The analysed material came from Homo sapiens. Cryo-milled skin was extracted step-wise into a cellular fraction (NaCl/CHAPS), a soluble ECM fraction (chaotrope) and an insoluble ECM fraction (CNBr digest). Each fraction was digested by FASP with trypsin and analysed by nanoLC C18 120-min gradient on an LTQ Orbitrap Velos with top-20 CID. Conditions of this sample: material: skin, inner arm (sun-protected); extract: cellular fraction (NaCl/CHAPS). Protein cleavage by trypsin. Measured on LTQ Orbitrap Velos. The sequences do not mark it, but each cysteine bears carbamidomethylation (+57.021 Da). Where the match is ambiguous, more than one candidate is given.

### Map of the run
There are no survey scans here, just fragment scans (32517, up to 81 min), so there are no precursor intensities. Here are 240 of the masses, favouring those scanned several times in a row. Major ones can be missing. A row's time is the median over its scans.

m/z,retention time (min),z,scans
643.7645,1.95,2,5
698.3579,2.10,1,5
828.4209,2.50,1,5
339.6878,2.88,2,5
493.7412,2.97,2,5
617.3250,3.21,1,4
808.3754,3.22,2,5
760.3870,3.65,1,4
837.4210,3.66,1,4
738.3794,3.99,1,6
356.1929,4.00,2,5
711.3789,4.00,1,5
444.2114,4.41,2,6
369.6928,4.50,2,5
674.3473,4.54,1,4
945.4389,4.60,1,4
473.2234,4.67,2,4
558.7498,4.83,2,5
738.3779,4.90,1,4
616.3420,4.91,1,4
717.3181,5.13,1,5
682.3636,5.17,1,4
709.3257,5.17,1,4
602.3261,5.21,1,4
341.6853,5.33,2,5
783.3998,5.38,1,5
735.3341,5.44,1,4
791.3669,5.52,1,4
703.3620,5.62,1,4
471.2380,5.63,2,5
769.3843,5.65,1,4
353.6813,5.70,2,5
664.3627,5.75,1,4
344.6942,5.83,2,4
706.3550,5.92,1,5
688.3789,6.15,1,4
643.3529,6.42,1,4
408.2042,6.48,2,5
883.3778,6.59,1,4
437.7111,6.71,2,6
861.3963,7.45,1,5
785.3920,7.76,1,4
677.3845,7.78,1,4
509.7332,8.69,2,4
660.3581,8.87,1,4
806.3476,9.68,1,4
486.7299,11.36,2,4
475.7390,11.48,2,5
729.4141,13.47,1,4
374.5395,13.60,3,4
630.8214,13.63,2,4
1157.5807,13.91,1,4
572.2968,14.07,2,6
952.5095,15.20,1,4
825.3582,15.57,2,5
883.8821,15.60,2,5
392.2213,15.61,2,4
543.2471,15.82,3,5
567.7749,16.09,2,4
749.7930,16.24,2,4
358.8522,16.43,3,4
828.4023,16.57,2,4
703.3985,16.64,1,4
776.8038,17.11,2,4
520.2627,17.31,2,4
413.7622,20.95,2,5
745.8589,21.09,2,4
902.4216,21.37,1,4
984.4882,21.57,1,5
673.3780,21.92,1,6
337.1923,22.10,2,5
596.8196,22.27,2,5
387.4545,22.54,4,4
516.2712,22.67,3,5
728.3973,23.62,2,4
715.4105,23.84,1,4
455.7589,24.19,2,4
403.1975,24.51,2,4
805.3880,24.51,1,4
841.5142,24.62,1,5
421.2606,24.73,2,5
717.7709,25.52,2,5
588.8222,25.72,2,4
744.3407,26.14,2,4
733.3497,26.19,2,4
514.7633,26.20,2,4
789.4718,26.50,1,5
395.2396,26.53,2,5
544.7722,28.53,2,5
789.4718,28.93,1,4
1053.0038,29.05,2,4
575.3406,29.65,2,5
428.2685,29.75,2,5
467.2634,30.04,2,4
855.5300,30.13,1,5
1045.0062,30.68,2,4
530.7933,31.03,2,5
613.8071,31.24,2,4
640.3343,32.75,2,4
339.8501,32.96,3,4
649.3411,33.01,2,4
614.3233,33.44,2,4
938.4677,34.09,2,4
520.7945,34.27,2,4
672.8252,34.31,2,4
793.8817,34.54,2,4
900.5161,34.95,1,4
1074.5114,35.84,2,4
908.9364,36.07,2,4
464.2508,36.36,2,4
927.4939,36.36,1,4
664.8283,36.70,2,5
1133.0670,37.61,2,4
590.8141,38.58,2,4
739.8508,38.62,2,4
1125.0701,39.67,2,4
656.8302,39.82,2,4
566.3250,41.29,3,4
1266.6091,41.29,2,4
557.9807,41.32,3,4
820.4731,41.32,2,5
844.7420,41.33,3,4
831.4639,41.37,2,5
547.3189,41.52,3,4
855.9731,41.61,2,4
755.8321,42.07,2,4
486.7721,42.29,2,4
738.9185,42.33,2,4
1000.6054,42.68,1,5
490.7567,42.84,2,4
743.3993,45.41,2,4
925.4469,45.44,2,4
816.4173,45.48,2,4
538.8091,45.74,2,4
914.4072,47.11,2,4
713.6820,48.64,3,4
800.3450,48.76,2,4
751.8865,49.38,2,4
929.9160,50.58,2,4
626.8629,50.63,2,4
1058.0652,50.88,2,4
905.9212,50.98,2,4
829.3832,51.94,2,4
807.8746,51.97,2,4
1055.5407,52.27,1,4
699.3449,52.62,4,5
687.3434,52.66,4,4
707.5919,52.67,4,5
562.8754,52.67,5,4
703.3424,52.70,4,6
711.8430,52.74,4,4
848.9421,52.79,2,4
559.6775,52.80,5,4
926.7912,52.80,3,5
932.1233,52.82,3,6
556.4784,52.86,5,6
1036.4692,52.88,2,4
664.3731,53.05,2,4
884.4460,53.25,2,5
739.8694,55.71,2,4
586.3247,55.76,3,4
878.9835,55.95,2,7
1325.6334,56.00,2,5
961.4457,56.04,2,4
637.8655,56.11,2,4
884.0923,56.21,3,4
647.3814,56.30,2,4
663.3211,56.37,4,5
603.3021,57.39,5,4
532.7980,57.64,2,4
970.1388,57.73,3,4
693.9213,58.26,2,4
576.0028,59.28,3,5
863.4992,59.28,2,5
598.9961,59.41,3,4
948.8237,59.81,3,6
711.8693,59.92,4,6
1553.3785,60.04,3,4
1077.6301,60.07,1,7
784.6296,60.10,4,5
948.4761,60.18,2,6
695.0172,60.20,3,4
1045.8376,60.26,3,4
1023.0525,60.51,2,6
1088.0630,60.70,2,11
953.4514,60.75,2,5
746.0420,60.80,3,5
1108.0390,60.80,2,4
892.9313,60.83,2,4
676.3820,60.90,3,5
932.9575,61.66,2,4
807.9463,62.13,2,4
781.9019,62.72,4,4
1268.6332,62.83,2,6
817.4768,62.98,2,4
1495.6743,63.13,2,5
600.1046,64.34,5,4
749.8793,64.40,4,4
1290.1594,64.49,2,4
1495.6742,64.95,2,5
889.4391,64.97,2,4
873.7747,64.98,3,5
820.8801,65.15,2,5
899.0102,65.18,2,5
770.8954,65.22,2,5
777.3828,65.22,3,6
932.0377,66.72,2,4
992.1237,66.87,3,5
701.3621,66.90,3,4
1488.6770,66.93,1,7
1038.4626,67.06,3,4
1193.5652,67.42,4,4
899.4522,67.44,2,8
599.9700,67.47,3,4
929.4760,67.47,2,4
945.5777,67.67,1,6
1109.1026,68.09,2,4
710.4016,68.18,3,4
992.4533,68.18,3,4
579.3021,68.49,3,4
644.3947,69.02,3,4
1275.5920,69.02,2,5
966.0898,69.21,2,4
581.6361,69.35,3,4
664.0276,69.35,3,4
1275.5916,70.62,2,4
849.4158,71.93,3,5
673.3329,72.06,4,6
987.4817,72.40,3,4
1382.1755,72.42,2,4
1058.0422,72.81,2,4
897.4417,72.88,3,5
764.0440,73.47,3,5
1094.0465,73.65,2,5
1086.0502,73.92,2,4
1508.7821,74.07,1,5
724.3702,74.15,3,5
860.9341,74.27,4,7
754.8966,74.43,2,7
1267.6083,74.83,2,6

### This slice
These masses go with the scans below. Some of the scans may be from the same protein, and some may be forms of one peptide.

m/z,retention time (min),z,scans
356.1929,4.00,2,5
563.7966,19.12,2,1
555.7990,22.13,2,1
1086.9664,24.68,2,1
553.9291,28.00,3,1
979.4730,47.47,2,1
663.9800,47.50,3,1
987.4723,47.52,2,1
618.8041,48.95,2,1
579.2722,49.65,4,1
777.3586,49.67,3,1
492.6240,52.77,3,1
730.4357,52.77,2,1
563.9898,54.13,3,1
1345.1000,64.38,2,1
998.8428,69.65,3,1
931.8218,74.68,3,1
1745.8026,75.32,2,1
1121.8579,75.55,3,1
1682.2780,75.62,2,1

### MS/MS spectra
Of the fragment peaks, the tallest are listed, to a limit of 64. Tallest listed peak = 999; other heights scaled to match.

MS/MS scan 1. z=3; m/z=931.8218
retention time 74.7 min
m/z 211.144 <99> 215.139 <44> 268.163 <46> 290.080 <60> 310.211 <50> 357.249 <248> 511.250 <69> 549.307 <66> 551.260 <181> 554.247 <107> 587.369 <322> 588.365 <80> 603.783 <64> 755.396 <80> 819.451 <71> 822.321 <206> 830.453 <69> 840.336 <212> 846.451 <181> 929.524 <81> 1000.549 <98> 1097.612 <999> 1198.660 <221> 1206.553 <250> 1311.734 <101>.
Peak labels:
587.37: y4+
830.45: y6+ +QD
929.52: y7+ +V
1000.55: y8+ +A
1097.61: y9+ +P
549.31: y9++
1198.66: y10+ +T
1311.73: y11+ +L
290.08: b2+ +EC
840.34: b7+
554.25: b10++ +PLG
1206.55: b11+ +V
603.78: b11++
822.32: b7-H2O+
211.14: int(PL)
215.14: int(LT)
268.16: int(PLG)
511.25: int(PAVQD)
551.26: int(PSHTQ)
Possible sequences: {"ECPSHTQPLGVYLLTPAVQDLWLR": 0.90}
From: Immunoglobulin delta heavy chain (P0DOX3) (or a close relative)

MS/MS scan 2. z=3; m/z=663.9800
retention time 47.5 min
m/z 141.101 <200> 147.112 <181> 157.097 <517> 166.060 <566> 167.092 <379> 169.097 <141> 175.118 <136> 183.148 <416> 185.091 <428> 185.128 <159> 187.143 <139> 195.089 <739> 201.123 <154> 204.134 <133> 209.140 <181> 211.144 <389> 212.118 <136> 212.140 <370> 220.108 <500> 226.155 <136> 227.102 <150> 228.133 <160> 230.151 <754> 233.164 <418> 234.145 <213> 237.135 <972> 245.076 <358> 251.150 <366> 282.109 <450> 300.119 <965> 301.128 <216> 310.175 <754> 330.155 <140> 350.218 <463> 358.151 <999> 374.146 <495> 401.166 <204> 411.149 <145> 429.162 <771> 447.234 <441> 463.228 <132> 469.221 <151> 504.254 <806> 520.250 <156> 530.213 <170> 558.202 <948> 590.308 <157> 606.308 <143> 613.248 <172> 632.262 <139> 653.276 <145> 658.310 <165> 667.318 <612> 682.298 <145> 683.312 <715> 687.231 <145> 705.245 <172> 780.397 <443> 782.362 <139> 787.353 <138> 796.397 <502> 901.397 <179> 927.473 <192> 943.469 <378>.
Peak labels:
147.11: y1+ +K
310.18: y2+ +Y
463.23: y3+ +H(+15.99)
520.25: y4+ +G
683.31: y5+ +Y
796.40: y6+ +I
943.47: y7+ +F
230.15: b2+ +TK
658.31: b6+
787.35: b7+ +E
212.14: b2-H2O+
Possible sequences: {"TKPSDEEM(+15.99)LFIYGH(+15.99)YK": 0.65, "other": 0.35}
From: Acyl-CoA-binding protein (DBI, P07108), if the peptide is right

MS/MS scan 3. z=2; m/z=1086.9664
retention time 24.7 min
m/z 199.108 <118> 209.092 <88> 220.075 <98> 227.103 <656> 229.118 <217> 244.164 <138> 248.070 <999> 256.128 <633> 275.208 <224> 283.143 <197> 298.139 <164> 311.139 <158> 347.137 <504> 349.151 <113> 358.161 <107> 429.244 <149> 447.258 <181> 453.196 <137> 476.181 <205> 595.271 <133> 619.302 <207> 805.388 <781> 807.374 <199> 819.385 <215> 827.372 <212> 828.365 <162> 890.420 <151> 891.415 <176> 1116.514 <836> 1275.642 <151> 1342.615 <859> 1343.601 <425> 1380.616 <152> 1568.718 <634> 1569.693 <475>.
Peak labels:
275.21: y2+ +KK
447.26: y4+ +GD
619.30: y6+ +GD
819.39: y8+ +AE
890.42: y9+ +A
1116.51: y11+ +PE
1342.62: y13+ +PE
1568.72: y15+ +PE
248.07: b2+ +SC
347.14: b3+ +V
476.18: b4+ +E
429.24: y4-H2O+
220.08: a2+
199.11: int(EP-CO)
209.09: int(EP-H2O)
227.10: int(EP)
229.12: int(VE)
298.14: int(PEA)
358.16: int(VEE)
453.20: int(EPEP)
595.27: int(PEPEAA)
Possible sequences: {"SCVEEPEPEPEAAEGDGDKK": 0.99}
From: Hepatoma-derived growth factor (HDGF, P51858)

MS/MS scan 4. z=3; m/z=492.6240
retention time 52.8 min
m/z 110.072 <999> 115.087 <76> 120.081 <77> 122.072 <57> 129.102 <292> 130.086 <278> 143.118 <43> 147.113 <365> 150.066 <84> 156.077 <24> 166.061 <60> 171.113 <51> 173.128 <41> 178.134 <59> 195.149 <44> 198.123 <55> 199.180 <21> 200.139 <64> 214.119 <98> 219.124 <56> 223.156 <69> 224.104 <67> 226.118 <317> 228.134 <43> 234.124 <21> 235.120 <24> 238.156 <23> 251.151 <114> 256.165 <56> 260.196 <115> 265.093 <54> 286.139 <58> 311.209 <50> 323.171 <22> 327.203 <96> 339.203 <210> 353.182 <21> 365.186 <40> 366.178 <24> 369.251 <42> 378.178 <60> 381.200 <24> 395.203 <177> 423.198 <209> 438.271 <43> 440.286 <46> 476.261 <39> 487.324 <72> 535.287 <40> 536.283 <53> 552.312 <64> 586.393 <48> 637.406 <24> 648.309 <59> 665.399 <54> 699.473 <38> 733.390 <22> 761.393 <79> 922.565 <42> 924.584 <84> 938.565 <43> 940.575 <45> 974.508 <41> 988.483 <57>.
Peak labels:
147.11: y1+ +K
260.20: y2+ +L
487.32: y4+ +NL
586.39: y5+ +V
699.47: y6+ +I
940.58: y8+ +P(+15.99)Q
171.11: b2+ +IG
286.14: b3+ +D
536.28: b5+ +LH
129.10: y1-H2O+
130.09: y1-NH3+
143.12: a2+
327.20: int(IVN)
366.18: int(DLH)
423.20: int(GDLH)
440.29: int(IVNL)
110.07: immonium H
Possible sequences: {"IGDLHP(+15.99)QIVNLLK": 0.65, "other": 0.35}
From: Collagen alpha-3(VI) chain (COL6A3, P12111), if the peptide is right

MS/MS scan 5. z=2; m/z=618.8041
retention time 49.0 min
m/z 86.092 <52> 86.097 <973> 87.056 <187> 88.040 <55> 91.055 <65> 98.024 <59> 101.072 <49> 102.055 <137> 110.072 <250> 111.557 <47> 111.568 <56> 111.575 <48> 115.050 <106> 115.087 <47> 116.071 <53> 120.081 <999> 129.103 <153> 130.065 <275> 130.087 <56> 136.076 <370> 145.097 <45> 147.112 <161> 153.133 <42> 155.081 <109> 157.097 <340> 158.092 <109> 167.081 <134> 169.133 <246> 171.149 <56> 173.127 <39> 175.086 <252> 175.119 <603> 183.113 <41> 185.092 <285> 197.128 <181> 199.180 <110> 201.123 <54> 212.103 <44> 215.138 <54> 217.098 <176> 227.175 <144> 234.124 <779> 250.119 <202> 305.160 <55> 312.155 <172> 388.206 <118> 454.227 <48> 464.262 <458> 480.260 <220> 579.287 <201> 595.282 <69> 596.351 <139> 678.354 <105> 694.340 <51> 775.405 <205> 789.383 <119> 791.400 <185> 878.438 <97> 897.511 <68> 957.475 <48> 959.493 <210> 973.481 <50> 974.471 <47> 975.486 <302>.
Peak labels:
175.12: y1+ +R
464.26: y4+ +AAF
579.29: y5+ +D
678.35: y6+ +V
791.40: y7+ +P(+15.99)
878.44: y8+ +S
975.49: y9+ +P
158.09: y1-NH3+
305.16: y2-NH3+
957.48: y9-H2O+
87.06: a1+
234.12: a2+
88.04: immonium D
120.08: immonium F
Possible sequences: {"NFPSP(+15.99)VDAAFR": 0.40, "NFP(+15.99)SPVDAAFR": 0.25, "other": 0.35}
From: Hemopexin (HPX, P02790), if the peptide is right

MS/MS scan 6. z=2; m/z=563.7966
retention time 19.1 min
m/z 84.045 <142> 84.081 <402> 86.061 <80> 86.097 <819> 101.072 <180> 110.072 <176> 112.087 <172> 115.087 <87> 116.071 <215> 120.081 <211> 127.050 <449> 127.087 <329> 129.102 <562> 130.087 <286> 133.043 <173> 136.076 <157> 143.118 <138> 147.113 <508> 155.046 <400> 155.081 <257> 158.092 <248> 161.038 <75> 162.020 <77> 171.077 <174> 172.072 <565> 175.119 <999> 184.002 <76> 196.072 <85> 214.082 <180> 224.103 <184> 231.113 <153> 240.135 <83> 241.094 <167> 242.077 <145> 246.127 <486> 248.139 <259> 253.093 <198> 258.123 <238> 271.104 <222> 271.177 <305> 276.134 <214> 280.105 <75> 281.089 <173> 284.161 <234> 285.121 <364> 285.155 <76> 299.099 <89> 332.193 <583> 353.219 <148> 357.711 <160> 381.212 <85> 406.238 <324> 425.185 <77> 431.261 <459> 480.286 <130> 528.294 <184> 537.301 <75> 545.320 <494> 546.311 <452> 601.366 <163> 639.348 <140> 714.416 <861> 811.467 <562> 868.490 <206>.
Peak labels:
147.11: y1+ +K
332.19: y3+ +GQ
431.26: y4+ +V
601.37: y6+ +GI
714.42: y7+ +P(+15.99)
357.71: y7++
811.47: y8+ +P
406.24: y8++
868.49: y9+ +G
172.07: b2+ +GN
129.10: y1-H2O+
130.09: y1-NH3+
155.05: b2-NH3+
241.09: b3-H2O+
242.08: b3-NH3+
299.10: b4-NH3+
284.16: int(P(+15.99)GI)
285.16: int(VGQ)
381.21: int(PP(+15.99)GI)
537.30: int(PP(+15.99)GIVG)
84.05: immonium Q-NH3
84.08: immonium K-NH3
86.10: immonium L/I
101.07: immonium Q
Possible sequences: {"GNSGPP(+15.99)GIVGQK": 0.75, "other": 0.25}
From: Collagen alpha-3(VI) chain (COL6A3, P12111), if the peptide is right

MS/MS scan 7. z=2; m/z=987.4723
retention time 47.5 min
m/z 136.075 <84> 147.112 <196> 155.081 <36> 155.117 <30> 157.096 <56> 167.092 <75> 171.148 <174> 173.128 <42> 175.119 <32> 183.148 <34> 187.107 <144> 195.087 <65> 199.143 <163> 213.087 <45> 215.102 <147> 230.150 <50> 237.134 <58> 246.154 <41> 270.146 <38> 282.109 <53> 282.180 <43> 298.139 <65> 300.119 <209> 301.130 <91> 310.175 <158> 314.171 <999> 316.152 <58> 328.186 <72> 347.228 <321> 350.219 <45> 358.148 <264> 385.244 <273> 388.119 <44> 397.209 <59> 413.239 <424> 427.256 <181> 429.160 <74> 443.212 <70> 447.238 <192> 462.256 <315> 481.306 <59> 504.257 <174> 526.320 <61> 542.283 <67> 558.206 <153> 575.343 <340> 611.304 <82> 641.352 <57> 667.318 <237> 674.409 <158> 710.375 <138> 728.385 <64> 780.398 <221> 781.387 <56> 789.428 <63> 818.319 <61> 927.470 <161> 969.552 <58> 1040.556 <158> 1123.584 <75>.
Peak labels:
147.11: y1+ +K
310.18: y2+ +Y
447.24: y3+ +H
504.26: y4+ +G
667.32: y5+ +Y
780.40: y6+ +I
927.47: y7+ +F
1040.56: y8+ +L
230.15: b2+ +TK
1123.58: y9-CH4SO+
397.21: b4-NH3+
282.11: int(PSD-H2O)
300.12: int(PSD)
358.15: int(YGH)
429.16: int(PSDE)
558.21: int(PSDEE)
136.08: immonium Y
Possible sequences: {"TKPSDEEM(+15.99)LFIYGHYK": 0.99}
From: Acyl-CoA-binding protein (DBI, P07108)

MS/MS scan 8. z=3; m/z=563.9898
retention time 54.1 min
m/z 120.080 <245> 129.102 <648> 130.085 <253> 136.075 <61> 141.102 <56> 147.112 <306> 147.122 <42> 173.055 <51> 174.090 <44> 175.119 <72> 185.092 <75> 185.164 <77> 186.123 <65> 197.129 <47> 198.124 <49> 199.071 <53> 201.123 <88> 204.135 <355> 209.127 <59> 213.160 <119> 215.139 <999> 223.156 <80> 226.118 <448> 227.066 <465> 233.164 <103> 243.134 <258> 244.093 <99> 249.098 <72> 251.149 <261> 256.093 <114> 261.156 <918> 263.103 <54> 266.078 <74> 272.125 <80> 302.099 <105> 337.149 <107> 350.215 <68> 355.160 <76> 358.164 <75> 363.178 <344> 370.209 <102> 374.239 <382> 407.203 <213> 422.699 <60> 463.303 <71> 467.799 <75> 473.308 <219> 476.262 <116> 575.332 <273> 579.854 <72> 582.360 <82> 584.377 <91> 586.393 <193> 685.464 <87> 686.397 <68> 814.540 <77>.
Peak labels:
147.11: y1+ +K
204.14: y2+ +G
261.16: y3+ +G
374.24: y4+ +L
473.31: y5+ +V
586.39: y6+ +L
685.46: y7+ +V
243.13: b2+ +IE
358.16: b3+ +D
129.10: y1-H2O+
130.09: y1-NH3+
186.12: y2-H2O+
215.14: a2+
173.06: int(DG)
185.16: int(LV-CO)
213.16: int(LV)
223.16: int(HL-CO)
251.15: int(HL)
272.13: int(DGV)
302.10: int(EDG)
463.30: int(HLVL)
Possible sequences: {"IEDGVP(+15.99)QHLVLVLGGK": 0.45, "IEDGVPQH(+15.99)LVLVLGGK": 0.10, "other": 0.45}
From: Collagen alpha-3(VI) chain (COL6A3, P12111), if the peptide is right

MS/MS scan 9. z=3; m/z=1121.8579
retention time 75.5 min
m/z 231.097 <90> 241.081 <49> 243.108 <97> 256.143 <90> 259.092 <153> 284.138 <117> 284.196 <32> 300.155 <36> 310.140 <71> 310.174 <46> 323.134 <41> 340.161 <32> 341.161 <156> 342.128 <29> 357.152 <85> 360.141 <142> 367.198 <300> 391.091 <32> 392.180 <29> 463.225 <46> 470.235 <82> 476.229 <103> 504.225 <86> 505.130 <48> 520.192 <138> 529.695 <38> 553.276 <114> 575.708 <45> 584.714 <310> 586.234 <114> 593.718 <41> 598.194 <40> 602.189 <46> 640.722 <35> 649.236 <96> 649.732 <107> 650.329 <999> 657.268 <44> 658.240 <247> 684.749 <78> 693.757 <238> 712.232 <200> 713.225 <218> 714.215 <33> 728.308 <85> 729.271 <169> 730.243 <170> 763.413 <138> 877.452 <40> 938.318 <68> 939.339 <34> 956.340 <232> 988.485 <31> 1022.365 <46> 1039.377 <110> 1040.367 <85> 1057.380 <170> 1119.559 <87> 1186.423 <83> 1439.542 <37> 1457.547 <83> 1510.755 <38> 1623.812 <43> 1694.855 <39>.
Peak labels:
310.17: y2+ +YK
367.20: y3+ +G
553.28: y4+ +W
650.33: y5+ +P
763.41: y6+ +L
877.45: y7+ +N
1119.56: y9+ +NQ
1623.81: y13+
1694.86: y14+ +A
340.16: b3+ +QPN
730.24: b6+ +CDD
956.34: b8+ +PE
1057.38: b9+ +T
1186.42: b10+ +E
1457.55: b13+ +EAA
988.49: y8-NH3+
323.13: b3-NH3+
598.19: b5-NH3+
712.23: b6-H2O+
713.23: b6-NH3+
1039.38: b9-H2O+
1040.37: b9-NH3+
1439.54: b13-H2O+
231.10: int(ET)
241.08: int(EE-H2O)
243.11: int(NQ)
256.14: int(PW-CO)
259.09: int(EE)
284.14: int(PW)
284.20: int(ALV)
300.16: int(AID)
341.16: int(PWG)
342.13: int(DPE)
357.15: int(NQN)
360.14: int(ETE)
391.09: int(CDD)
392.18: int(IDY)
470.24: int(INQN)
504.23: int(PWGY)
505.13: int(NCDD)
586.23: int(PETEE)
602.19: int(PNCDD)
657.27: int(PETEEA)
Possible sequences: {"QPNCDDPETEEAALVAIDYINQNLPWGYK": 0.99}
From: Alpha-2-HS-glycoprotein (AHSG, P02765)

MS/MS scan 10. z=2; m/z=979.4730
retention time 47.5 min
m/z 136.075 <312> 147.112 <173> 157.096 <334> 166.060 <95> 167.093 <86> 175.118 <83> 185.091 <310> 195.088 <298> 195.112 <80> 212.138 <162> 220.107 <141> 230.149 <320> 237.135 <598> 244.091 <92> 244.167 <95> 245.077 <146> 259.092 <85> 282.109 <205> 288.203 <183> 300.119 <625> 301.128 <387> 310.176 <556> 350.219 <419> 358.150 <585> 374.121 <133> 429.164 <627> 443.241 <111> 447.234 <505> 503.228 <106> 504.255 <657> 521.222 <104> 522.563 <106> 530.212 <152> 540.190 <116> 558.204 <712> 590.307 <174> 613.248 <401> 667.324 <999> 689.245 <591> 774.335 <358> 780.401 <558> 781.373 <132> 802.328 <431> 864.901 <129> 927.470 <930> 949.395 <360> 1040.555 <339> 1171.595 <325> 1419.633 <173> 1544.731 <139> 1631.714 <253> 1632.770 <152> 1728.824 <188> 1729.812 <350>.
Compared with scan 7, the neutral mass is about 16.00 Da lighter. Shared peaks include that scan's y1+, y2+, y3+, y4+, y5+, y6+, y7+ and y8+.
Peak labels:
147.11: y1+ +K
310.18: y2+ +Y
447.23: y3+ +H
504.26: y4+ +G
667.32: y5+ +Y
780.40: y6+ +I
927.47: y7+ +F
1040.56: y8+ +L
1171.60: y9+ +M
864.90: y14++
230.15: b2+ +TK
212.14: b2-H2O+
282.11: int(PSD-H2O)
300.12: int(PSD)
358.15: int(YGH)
374.12: int(DEE)
429.16: int(PSDE)
558.20: int(PSDEE)
689.25: int(PSDEEM)
136.08: immonium Y
Possible sequences: {"TKPSDEEMLFIYGHYK": 0.99}
From: Acyl-CoA-binding protein (DBI, P07108)

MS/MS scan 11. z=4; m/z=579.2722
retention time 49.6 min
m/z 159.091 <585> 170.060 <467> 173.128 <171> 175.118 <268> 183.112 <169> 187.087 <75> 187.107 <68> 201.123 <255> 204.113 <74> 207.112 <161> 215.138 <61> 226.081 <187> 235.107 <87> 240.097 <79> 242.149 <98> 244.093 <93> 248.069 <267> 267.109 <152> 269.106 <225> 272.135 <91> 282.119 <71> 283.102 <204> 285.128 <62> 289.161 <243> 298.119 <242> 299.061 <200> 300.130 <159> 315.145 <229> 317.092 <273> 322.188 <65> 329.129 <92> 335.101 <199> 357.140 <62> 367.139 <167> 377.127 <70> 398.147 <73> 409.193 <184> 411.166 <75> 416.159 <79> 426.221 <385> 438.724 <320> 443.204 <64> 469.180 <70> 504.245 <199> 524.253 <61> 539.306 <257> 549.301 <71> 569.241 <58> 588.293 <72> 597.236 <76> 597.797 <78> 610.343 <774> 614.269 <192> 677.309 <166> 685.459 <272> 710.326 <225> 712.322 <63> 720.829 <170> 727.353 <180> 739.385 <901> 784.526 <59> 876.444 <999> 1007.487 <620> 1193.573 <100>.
Peak labels:
175.12: y1+ +R
289.16: y2+ +N
426.22: y3+ +H
539.31: y4+ +L
610.34: y5+ +A
739.39: y6+ +E
876.44: y7+ +H
438.72: y7++
1007.49: y8+ +M
504.25: y8++
677.31: y11++ +CSV
720.83: y12++ +S
315.15: b2+ +WQ
443.20: b3+ +Q
614.27: b5+ +GN
727.35: b6+ +I
272.14: y2-NH3+
409.19: y3-NH3+
588.29: y10-H2O++
298.12: b2-NH3+
597.24: b5-NH3+
710.33: b6-NH3+
187.11: int(SV)
207.11: int(FS-CO)
235.11: int(FS)
248.07: int(SC)
267.11: int(HE)
269.11: int(MH)
300.13: int(QGN)
317.09: int(SCS-H2O)
322.19: int(ALH)
335.10: int(SCS)
398.15: int(MHE)
159.09: immonium W
Possible sequences: {"WQQGNIFSCSVMHEALHNR": 0.99}
From: Immunoglobulin heavy constant gamma 3 (IGHG3, P01860)

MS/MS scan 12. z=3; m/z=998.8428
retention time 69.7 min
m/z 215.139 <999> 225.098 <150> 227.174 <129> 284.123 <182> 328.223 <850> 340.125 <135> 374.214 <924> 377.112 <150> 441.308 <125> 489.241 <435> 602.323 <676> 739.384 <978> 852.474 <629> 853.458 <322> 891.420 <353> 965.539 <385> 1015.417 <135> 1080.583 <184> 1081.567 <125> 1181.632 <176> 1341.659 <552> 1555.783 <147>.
Peak labels:
374.21: y3+ +AQR
489.24: y4+ +D
602.32: y5+ +L
739.38: y6+ +H
852.47: y7+ +I
1080.58: y9+ +DI
1181.63: y10+ +T
1341.66: y11+ +C
215.14: b2+ +TL
328.22: b3+ +L
441.31: b4+ +I
225.10: int(SH)
227.17: int(LL)
340.13: int(SHD)
377.11: int(CTD)
Possible sequences: {"TLLIVSHDQGFLDDVCTDIIHLDAQR": 0.99}
From: ATP-binding cassette sub-family F member 1 (ABCF1, Q8NE71)

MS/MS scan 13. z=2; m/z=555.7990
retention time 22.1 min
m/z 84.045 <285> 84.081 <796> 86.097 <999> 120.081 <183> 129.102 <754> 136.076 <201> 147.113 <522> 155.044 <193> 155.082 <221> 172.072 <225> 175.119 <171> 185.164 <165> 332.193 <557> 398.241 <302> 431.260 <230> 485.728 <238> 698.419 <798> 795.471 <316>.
Peak labels:
147.11: y1+ +K
332.19: y3+ +GQ
431.26: y4+ +V
698.42: y7+ +PGI
795.47: y8+ +P
398.24: y8++
172.07: b2+ +GN
129.10: y1-H2O+
155.04: b2-NH3+
155.08: int(GP)
84.05: immonium Q-NH3
84.08: immonium K-NH3
86.10: immonium L/I
Possible sequences: {"GNSGPPGIVGQK": 0.99}
From: Collagen alpha-3(VI) chain (COL6A3, P12111)

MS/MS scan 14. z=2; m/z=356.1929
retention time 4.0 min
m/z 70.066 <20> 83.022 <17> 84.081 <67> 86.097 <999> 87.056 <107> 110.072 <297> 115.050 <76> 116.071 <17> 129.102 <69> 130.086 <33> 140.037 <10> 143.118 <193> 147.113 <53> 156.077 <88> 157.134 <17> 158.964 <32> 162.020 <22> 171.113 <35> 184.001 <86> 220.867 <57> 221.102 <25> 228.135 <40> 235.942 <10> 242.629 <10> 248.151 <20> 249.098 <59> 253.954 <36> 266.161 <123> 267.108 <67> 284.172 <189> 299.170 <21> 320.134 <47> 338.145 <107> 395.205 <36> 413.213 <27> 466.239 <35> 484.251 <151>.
Peak labels:
147.11: y1+ +K
299.17: y6++
129.10: y1-H2O+
130.09: y1-NH3+
87.06: a1+
70.07: immonium P
84.08: immonium K-NH3
Possible sequences: {"NPPAQGK": 0.85, "other": 0.15}
From: RNA-binding protein 12 (RBM12, Q9NTZ6)

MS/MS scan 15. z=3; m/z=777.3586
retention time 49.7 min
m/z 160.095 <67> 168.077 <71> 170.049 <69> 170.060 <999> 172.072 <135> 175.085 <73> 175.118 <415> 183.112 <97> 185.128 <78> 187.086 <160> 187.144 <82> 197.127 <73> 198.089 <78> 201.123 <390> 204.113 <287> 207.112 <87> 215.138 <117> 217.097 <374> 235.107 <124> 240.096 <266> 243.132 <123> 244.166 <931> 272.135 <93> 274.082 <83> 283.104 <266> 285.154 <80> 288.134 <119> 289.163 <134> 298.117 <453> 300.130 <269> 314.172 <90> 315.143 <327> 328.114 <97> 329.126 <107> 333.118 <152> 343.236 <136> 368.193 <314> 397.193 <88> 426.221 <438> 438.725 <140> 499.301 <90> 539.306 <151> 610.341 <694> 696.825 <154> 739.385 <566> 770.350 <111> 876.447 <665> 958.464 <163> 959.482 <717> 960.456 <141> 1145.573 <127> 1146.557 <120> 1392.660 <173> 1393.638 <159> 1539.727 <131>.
Relative to scan 11, this peptide measures about 15.99 Da heavier. Shared peaks include that scan's y1+, y2+, y3+, y4+, y5+, y6+, y7+ and y7++.
Peak labels:
175.12: y1+ +R
289.16: y2+ +N
426.22: y3+ +H
539.31: y4+ +L
610.34: y5+ +A
739.39: y6+ +E
876.45: y7+ +H
438.73: y7++
315.14: b2+ +WQ
272.14: y2-NH3+
959.48: y8-CH4SO+
298.12: b2-NH3+
285.15: int(GNI)
300.13: int(QGN)
314.17: int(EAL)
Possible sequences: {"WQQGNIFSCSVM(+15.99)HEALHNR": 0.90}
From: Immunoglobulin heavy constant gamma 3 (IGHG3, P01860)

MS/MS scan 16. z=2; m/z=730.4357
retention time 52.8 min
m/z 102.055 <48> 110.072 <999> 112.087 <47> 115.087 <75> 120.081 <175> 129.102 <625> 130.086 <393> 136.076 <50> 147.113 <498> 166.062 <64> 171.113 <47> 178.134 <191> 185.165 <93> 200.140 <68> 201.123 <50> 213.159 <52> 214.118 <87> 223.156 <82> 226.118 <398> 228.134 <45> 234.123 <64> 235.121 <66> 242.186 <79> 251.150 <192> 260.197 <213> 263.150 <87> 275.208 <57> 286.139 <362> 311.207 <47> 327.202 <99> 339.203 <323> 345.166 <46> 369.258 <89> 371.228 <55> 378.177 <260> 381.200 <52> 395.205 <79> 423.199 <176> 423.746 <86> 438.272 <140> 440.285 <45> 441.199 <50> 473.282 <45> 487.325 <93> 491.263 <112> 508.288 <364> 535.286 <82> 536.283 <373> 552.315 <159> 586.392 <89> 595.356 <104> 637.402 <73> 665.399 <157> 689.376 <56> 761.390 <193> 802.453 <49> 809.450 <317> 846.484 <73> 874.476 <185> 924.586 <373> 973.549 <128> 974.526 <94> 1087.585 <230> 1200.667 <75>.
Peak labels:
147.11: y1+ +K
260.20: y2+ +L
487.33: y4+ +NL
586.39: y5+ +V
924.59: y8+ +PQI
171.11: b2+ +IG
286.14: b3+ +D
536.28: b5+ +LH
761.39: b7+ +PQ
381.20: b7++
874.48: b8+ +I
973.55: b9+ +V
1087.59: b10+ +N
1200.67: b11+ +L
129.10: y1-H2O+
130.09: y1-NH3+
242.19: y2-H2O+
508.29: a5+
846.48: a8+
185.17: int(IV-CO)
200.14: int(NL-CO)
213.16: int(IV)
214.12: int(VN)
223.16: int(LH-CO)
226.12: int(PQ)
228.13: int(NL)
235.12: int(HP)
251.15: int(LH)
327.20: int(IVN)
339.20: int(PQI)
423.20: int(GDLH)
438.27: int(PQIV)
440.29: int(IVNL)
552.32: int(PQIVN)
665.40: int(PQIVNL)
110.07: immonium H
Possible sequences: {"IGDLHPQIVNLLK": 0.99}
From: Collagen alpha-3(VI) chain (COL6A3, P12111)

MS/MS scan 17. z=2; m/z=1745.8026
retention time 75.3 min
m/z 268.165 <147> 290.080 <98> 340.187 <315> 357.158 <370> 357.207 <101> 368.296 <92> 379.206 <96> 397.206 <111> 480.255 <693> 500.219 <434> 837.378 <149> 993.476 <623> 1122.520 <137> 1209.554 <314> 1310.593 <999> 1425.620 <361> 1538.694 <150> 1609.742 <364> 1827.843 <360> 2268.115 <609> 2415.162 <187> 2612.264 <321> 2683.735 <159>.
Peak labels:
379.21: y3+ +FGR
480.26: y4+ +T
837.38: y7+ +NQD
993.48: y9+ +GV
1122.52: y10+ +E
1209.55: y11+ +S
1310.59: y12+ +T
1425.62: y13+ +D
1538.69: y14+ +L
1609.74: y15+ +A
1827.84: y17+ +AF
2268.12: y21+
2415.16: y22+ +F
268.17: int(GPL)
290.08: int(EC)
340.19: int(PLE)
357.16: int(CPV)
397.21: int(GPLE)
500.22: int(PLEC)
Possible sequences: {"CYGPLECPVFPTELAFALDTSEGVNQDTFGR": 0.90}
From: Collagen alpha-3(VI) chain (COL6A3, P12111)

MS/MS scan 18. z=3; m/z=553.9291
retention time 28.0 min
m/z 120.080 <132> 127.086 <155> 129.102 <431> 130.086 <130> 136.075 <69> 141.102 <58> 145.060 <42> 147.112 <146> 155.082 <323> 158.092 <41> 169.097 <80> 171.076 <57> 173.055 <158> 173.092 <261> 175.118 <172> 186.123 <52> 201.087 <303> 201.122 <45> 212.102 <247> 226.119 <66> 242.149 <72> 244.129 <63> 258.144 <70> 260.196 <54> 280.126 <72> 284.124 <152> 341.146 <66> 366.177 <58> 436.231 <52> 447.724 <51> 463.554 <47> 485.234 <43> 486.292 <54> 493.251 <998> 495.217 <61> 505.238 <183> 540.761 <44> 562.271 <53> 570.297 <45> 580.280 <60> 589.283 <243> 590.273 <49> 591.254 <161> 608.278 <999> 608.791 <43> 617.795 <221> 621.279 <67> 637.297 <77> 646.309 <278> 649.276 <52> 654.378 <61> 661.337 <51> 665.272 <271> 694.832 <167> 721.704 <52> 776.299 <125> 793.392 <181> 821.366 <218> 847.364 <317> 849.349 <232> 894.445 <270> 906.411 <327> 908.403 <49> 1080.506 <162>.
Peak labels:
175.12: y1+ +R
436.23: y4+ +GFG
493.25: y5+ +G
608.28: y6+ +N(+0.98)
793.39: y8+ +GK
894.45: y9+ +T
447.72: y9++
1080.51: y11+ +GE
540.76: y11++
589.28: y12++ +P
617.80: y13++ +G
646.31: y14++ +G
694.83: y15++ +P
463.55: y15+++
173.06: b2+ +DG
580.28: b7+
637.30: b8+ +G
158.09: y1-NH3+
591.25: y6-NH3+
608.79: y13-H2O++
145.06: a2+
244.13: a3+
127.09: int(PG-CO)
155.08: int(PG)
186.12: int(GK)
212.10: int(PGG)
284.12: int(PGE)
341.15: int(GPGE)
366.18: int(PGGPG)
495.22: int(PGGPGE)
120.08: immonium F
Possible sequences: {"DGVPGGPGETGKN(+0.98)GGFGR": 0.99}
From: Collagen alpha-3(VI) chain (COL6A3, P12111)

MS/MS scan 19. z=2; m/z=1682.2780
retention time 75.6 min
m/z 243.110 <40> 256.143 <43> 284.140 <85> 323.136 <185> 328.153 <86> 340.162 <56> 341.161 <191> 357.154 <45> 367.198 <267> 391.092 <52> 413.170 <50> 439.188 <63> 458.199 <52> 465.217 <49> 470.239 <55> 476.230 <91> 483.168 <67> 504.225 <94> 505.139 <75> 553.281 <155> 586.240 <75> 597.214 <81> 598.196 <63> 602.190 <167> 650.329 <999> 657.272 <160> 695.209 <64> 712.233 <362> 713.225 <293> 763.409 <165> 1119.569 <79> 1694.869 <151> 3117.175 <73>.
The same neutral mass as scan 9, in a different charge state and at about the same time. Recurring here: that scan's b3+, y3+, y4+, y5+, y6+, y9+ and y14+.
Peak labels:
367.20: y3+ +GYK
553.28: y4+ +W
650.33: y5+ +P
763.41: y6+ +L
1119.57: y9+ +NQN
1694.87: y14+
340.16: b3+ +QPN
323.14: b3-NH3+
483.17: b4-NH3+
597.21: b5-H2O+
598.20: b5-NH3+
712.23: b6-H2O+
713.23: b6-NH3+
243.11: int(NQ)
256.14: int(PW-CO)
284.14: int(PW)
328.15: int(PET)
341.16: int(PWG)
357.15: int(NQN)
391.09: int(CDD)
470.24: int(INQN)
504.23: int(PWGY)
505.14: int(NCDD)
586.24: int(PETEE)
602.19: int(PNCDD)
657.27: int(PETEEA)
Possible sequences: {"QPNCDDPETEEAALVAIDYINQNLPWGYK": 0.90}
From: Alpha-2-HS-glycoprotein (AHSG, P02765)

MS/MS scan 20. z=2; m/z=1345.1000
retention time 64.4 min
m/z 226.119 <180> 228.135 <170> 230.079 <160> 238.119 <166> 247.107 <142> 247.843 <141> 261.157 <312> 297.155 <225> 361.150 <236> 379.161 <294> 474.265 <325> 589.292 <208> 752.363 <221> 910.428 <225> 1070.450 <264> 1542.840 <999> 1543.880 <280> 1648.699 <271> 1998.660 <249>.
Peak labels:
261.16: y2+ +NK
474.27: y4+ +NV
589.29: y5+ +D
752.36: y6+ +Y
910.43: y8+ +SA
1070.45: y9+ +C
1648.70: y15+
379.16: b3+ +YTN
247.11: b2-H2O+
361.15: b3-H2O+
228.14: int(NL)
230.08: int(DN)
Possible sequences: {"YTNLSYIGEGAYGMVCSAYDNVNK": 0.90}
From: Mitogen-activated protein kinase 1 (MAPK1, P28482)

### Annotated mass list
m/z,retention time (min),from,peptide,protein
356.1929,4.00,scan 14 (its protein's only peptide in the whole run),NPPAQGK,RBM12 (rests on one peptide)
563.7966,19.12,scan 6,GNSGPP(+15.99)GIVGQK (uncertain),"COL6A3, if the peptide is right"
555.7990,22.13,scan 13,GNSGPPGIVGQK,COL6A3
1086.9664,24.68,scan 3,SCVEEPEPEPEAAEGDGDKK,HDGF
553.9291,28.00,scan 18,DGVPGGPGETGKN(+0.98)GGFGR,COL6A3
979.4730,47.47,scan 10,TKPSDEEMLFIYGHYK,DBI
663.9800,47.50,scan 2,TKPSDEEM(+15.99)LFIYGH(+15.99)YK (uncertain),"DBI, if the peptide is right"
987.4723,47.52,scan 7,TKPSDEEM(+15.99)LFIYGHYK,DBI
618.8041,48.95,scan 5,NFPSP(+15.99)VDAAFR (only a guess),"HPX, if the peptide is right"
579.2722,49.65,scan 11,WQQGNIFSCSVMHEALHNR,IGHG3
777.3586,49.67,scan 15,WQQGNIFSCSVM(+15.99)HEALHNR,IGHG3
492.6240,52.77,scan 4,IGDLHP(+15.99)QIVNLLK (uncertain),"COL6A3, if the peptide is right"
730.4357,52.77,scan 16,IGDLHPQIVNLLK,COL6A3
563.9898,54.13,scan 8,IEDGVP(+15.99)QHLVLVLGGK (only a guess),"COL6A3, if the peptide is right"
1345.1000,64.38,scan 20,YTNLSYIGEGAYGMVCSAYDNVNK,MAPK1
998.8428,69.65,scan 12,TLLIVSHDQGFLDDVCTDIIHLDAQR,ABCF1
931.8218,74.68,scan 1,ECPSHTQPLGVYLLTPAVQDLWLR,Immunoglobulin delta heavy chain (P0DOX3) (or a close relative)
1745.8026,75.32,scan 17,CYGPLECPVFPTELAFALDTSEGVNQDTFGR,COL6A3
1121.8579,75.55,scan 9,QPNCDDPETEEAALVAIDYINQNLPWGYK,AHSG
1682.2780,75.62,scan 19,QPNCDDPETEEAALVAIDYINQNLPWGYK,AHSG

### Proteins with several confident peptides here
- Scans 13, 16, 17 and 18: 4 peptides of Collagen alpha-3(VI) chain (COL6A3, P12111). These scans cover residues 1002-1014, 2185-2202, 2344-2355 and 2390-2420 of its 3177 residues. Scans 4, 6 and 8 may belong here too.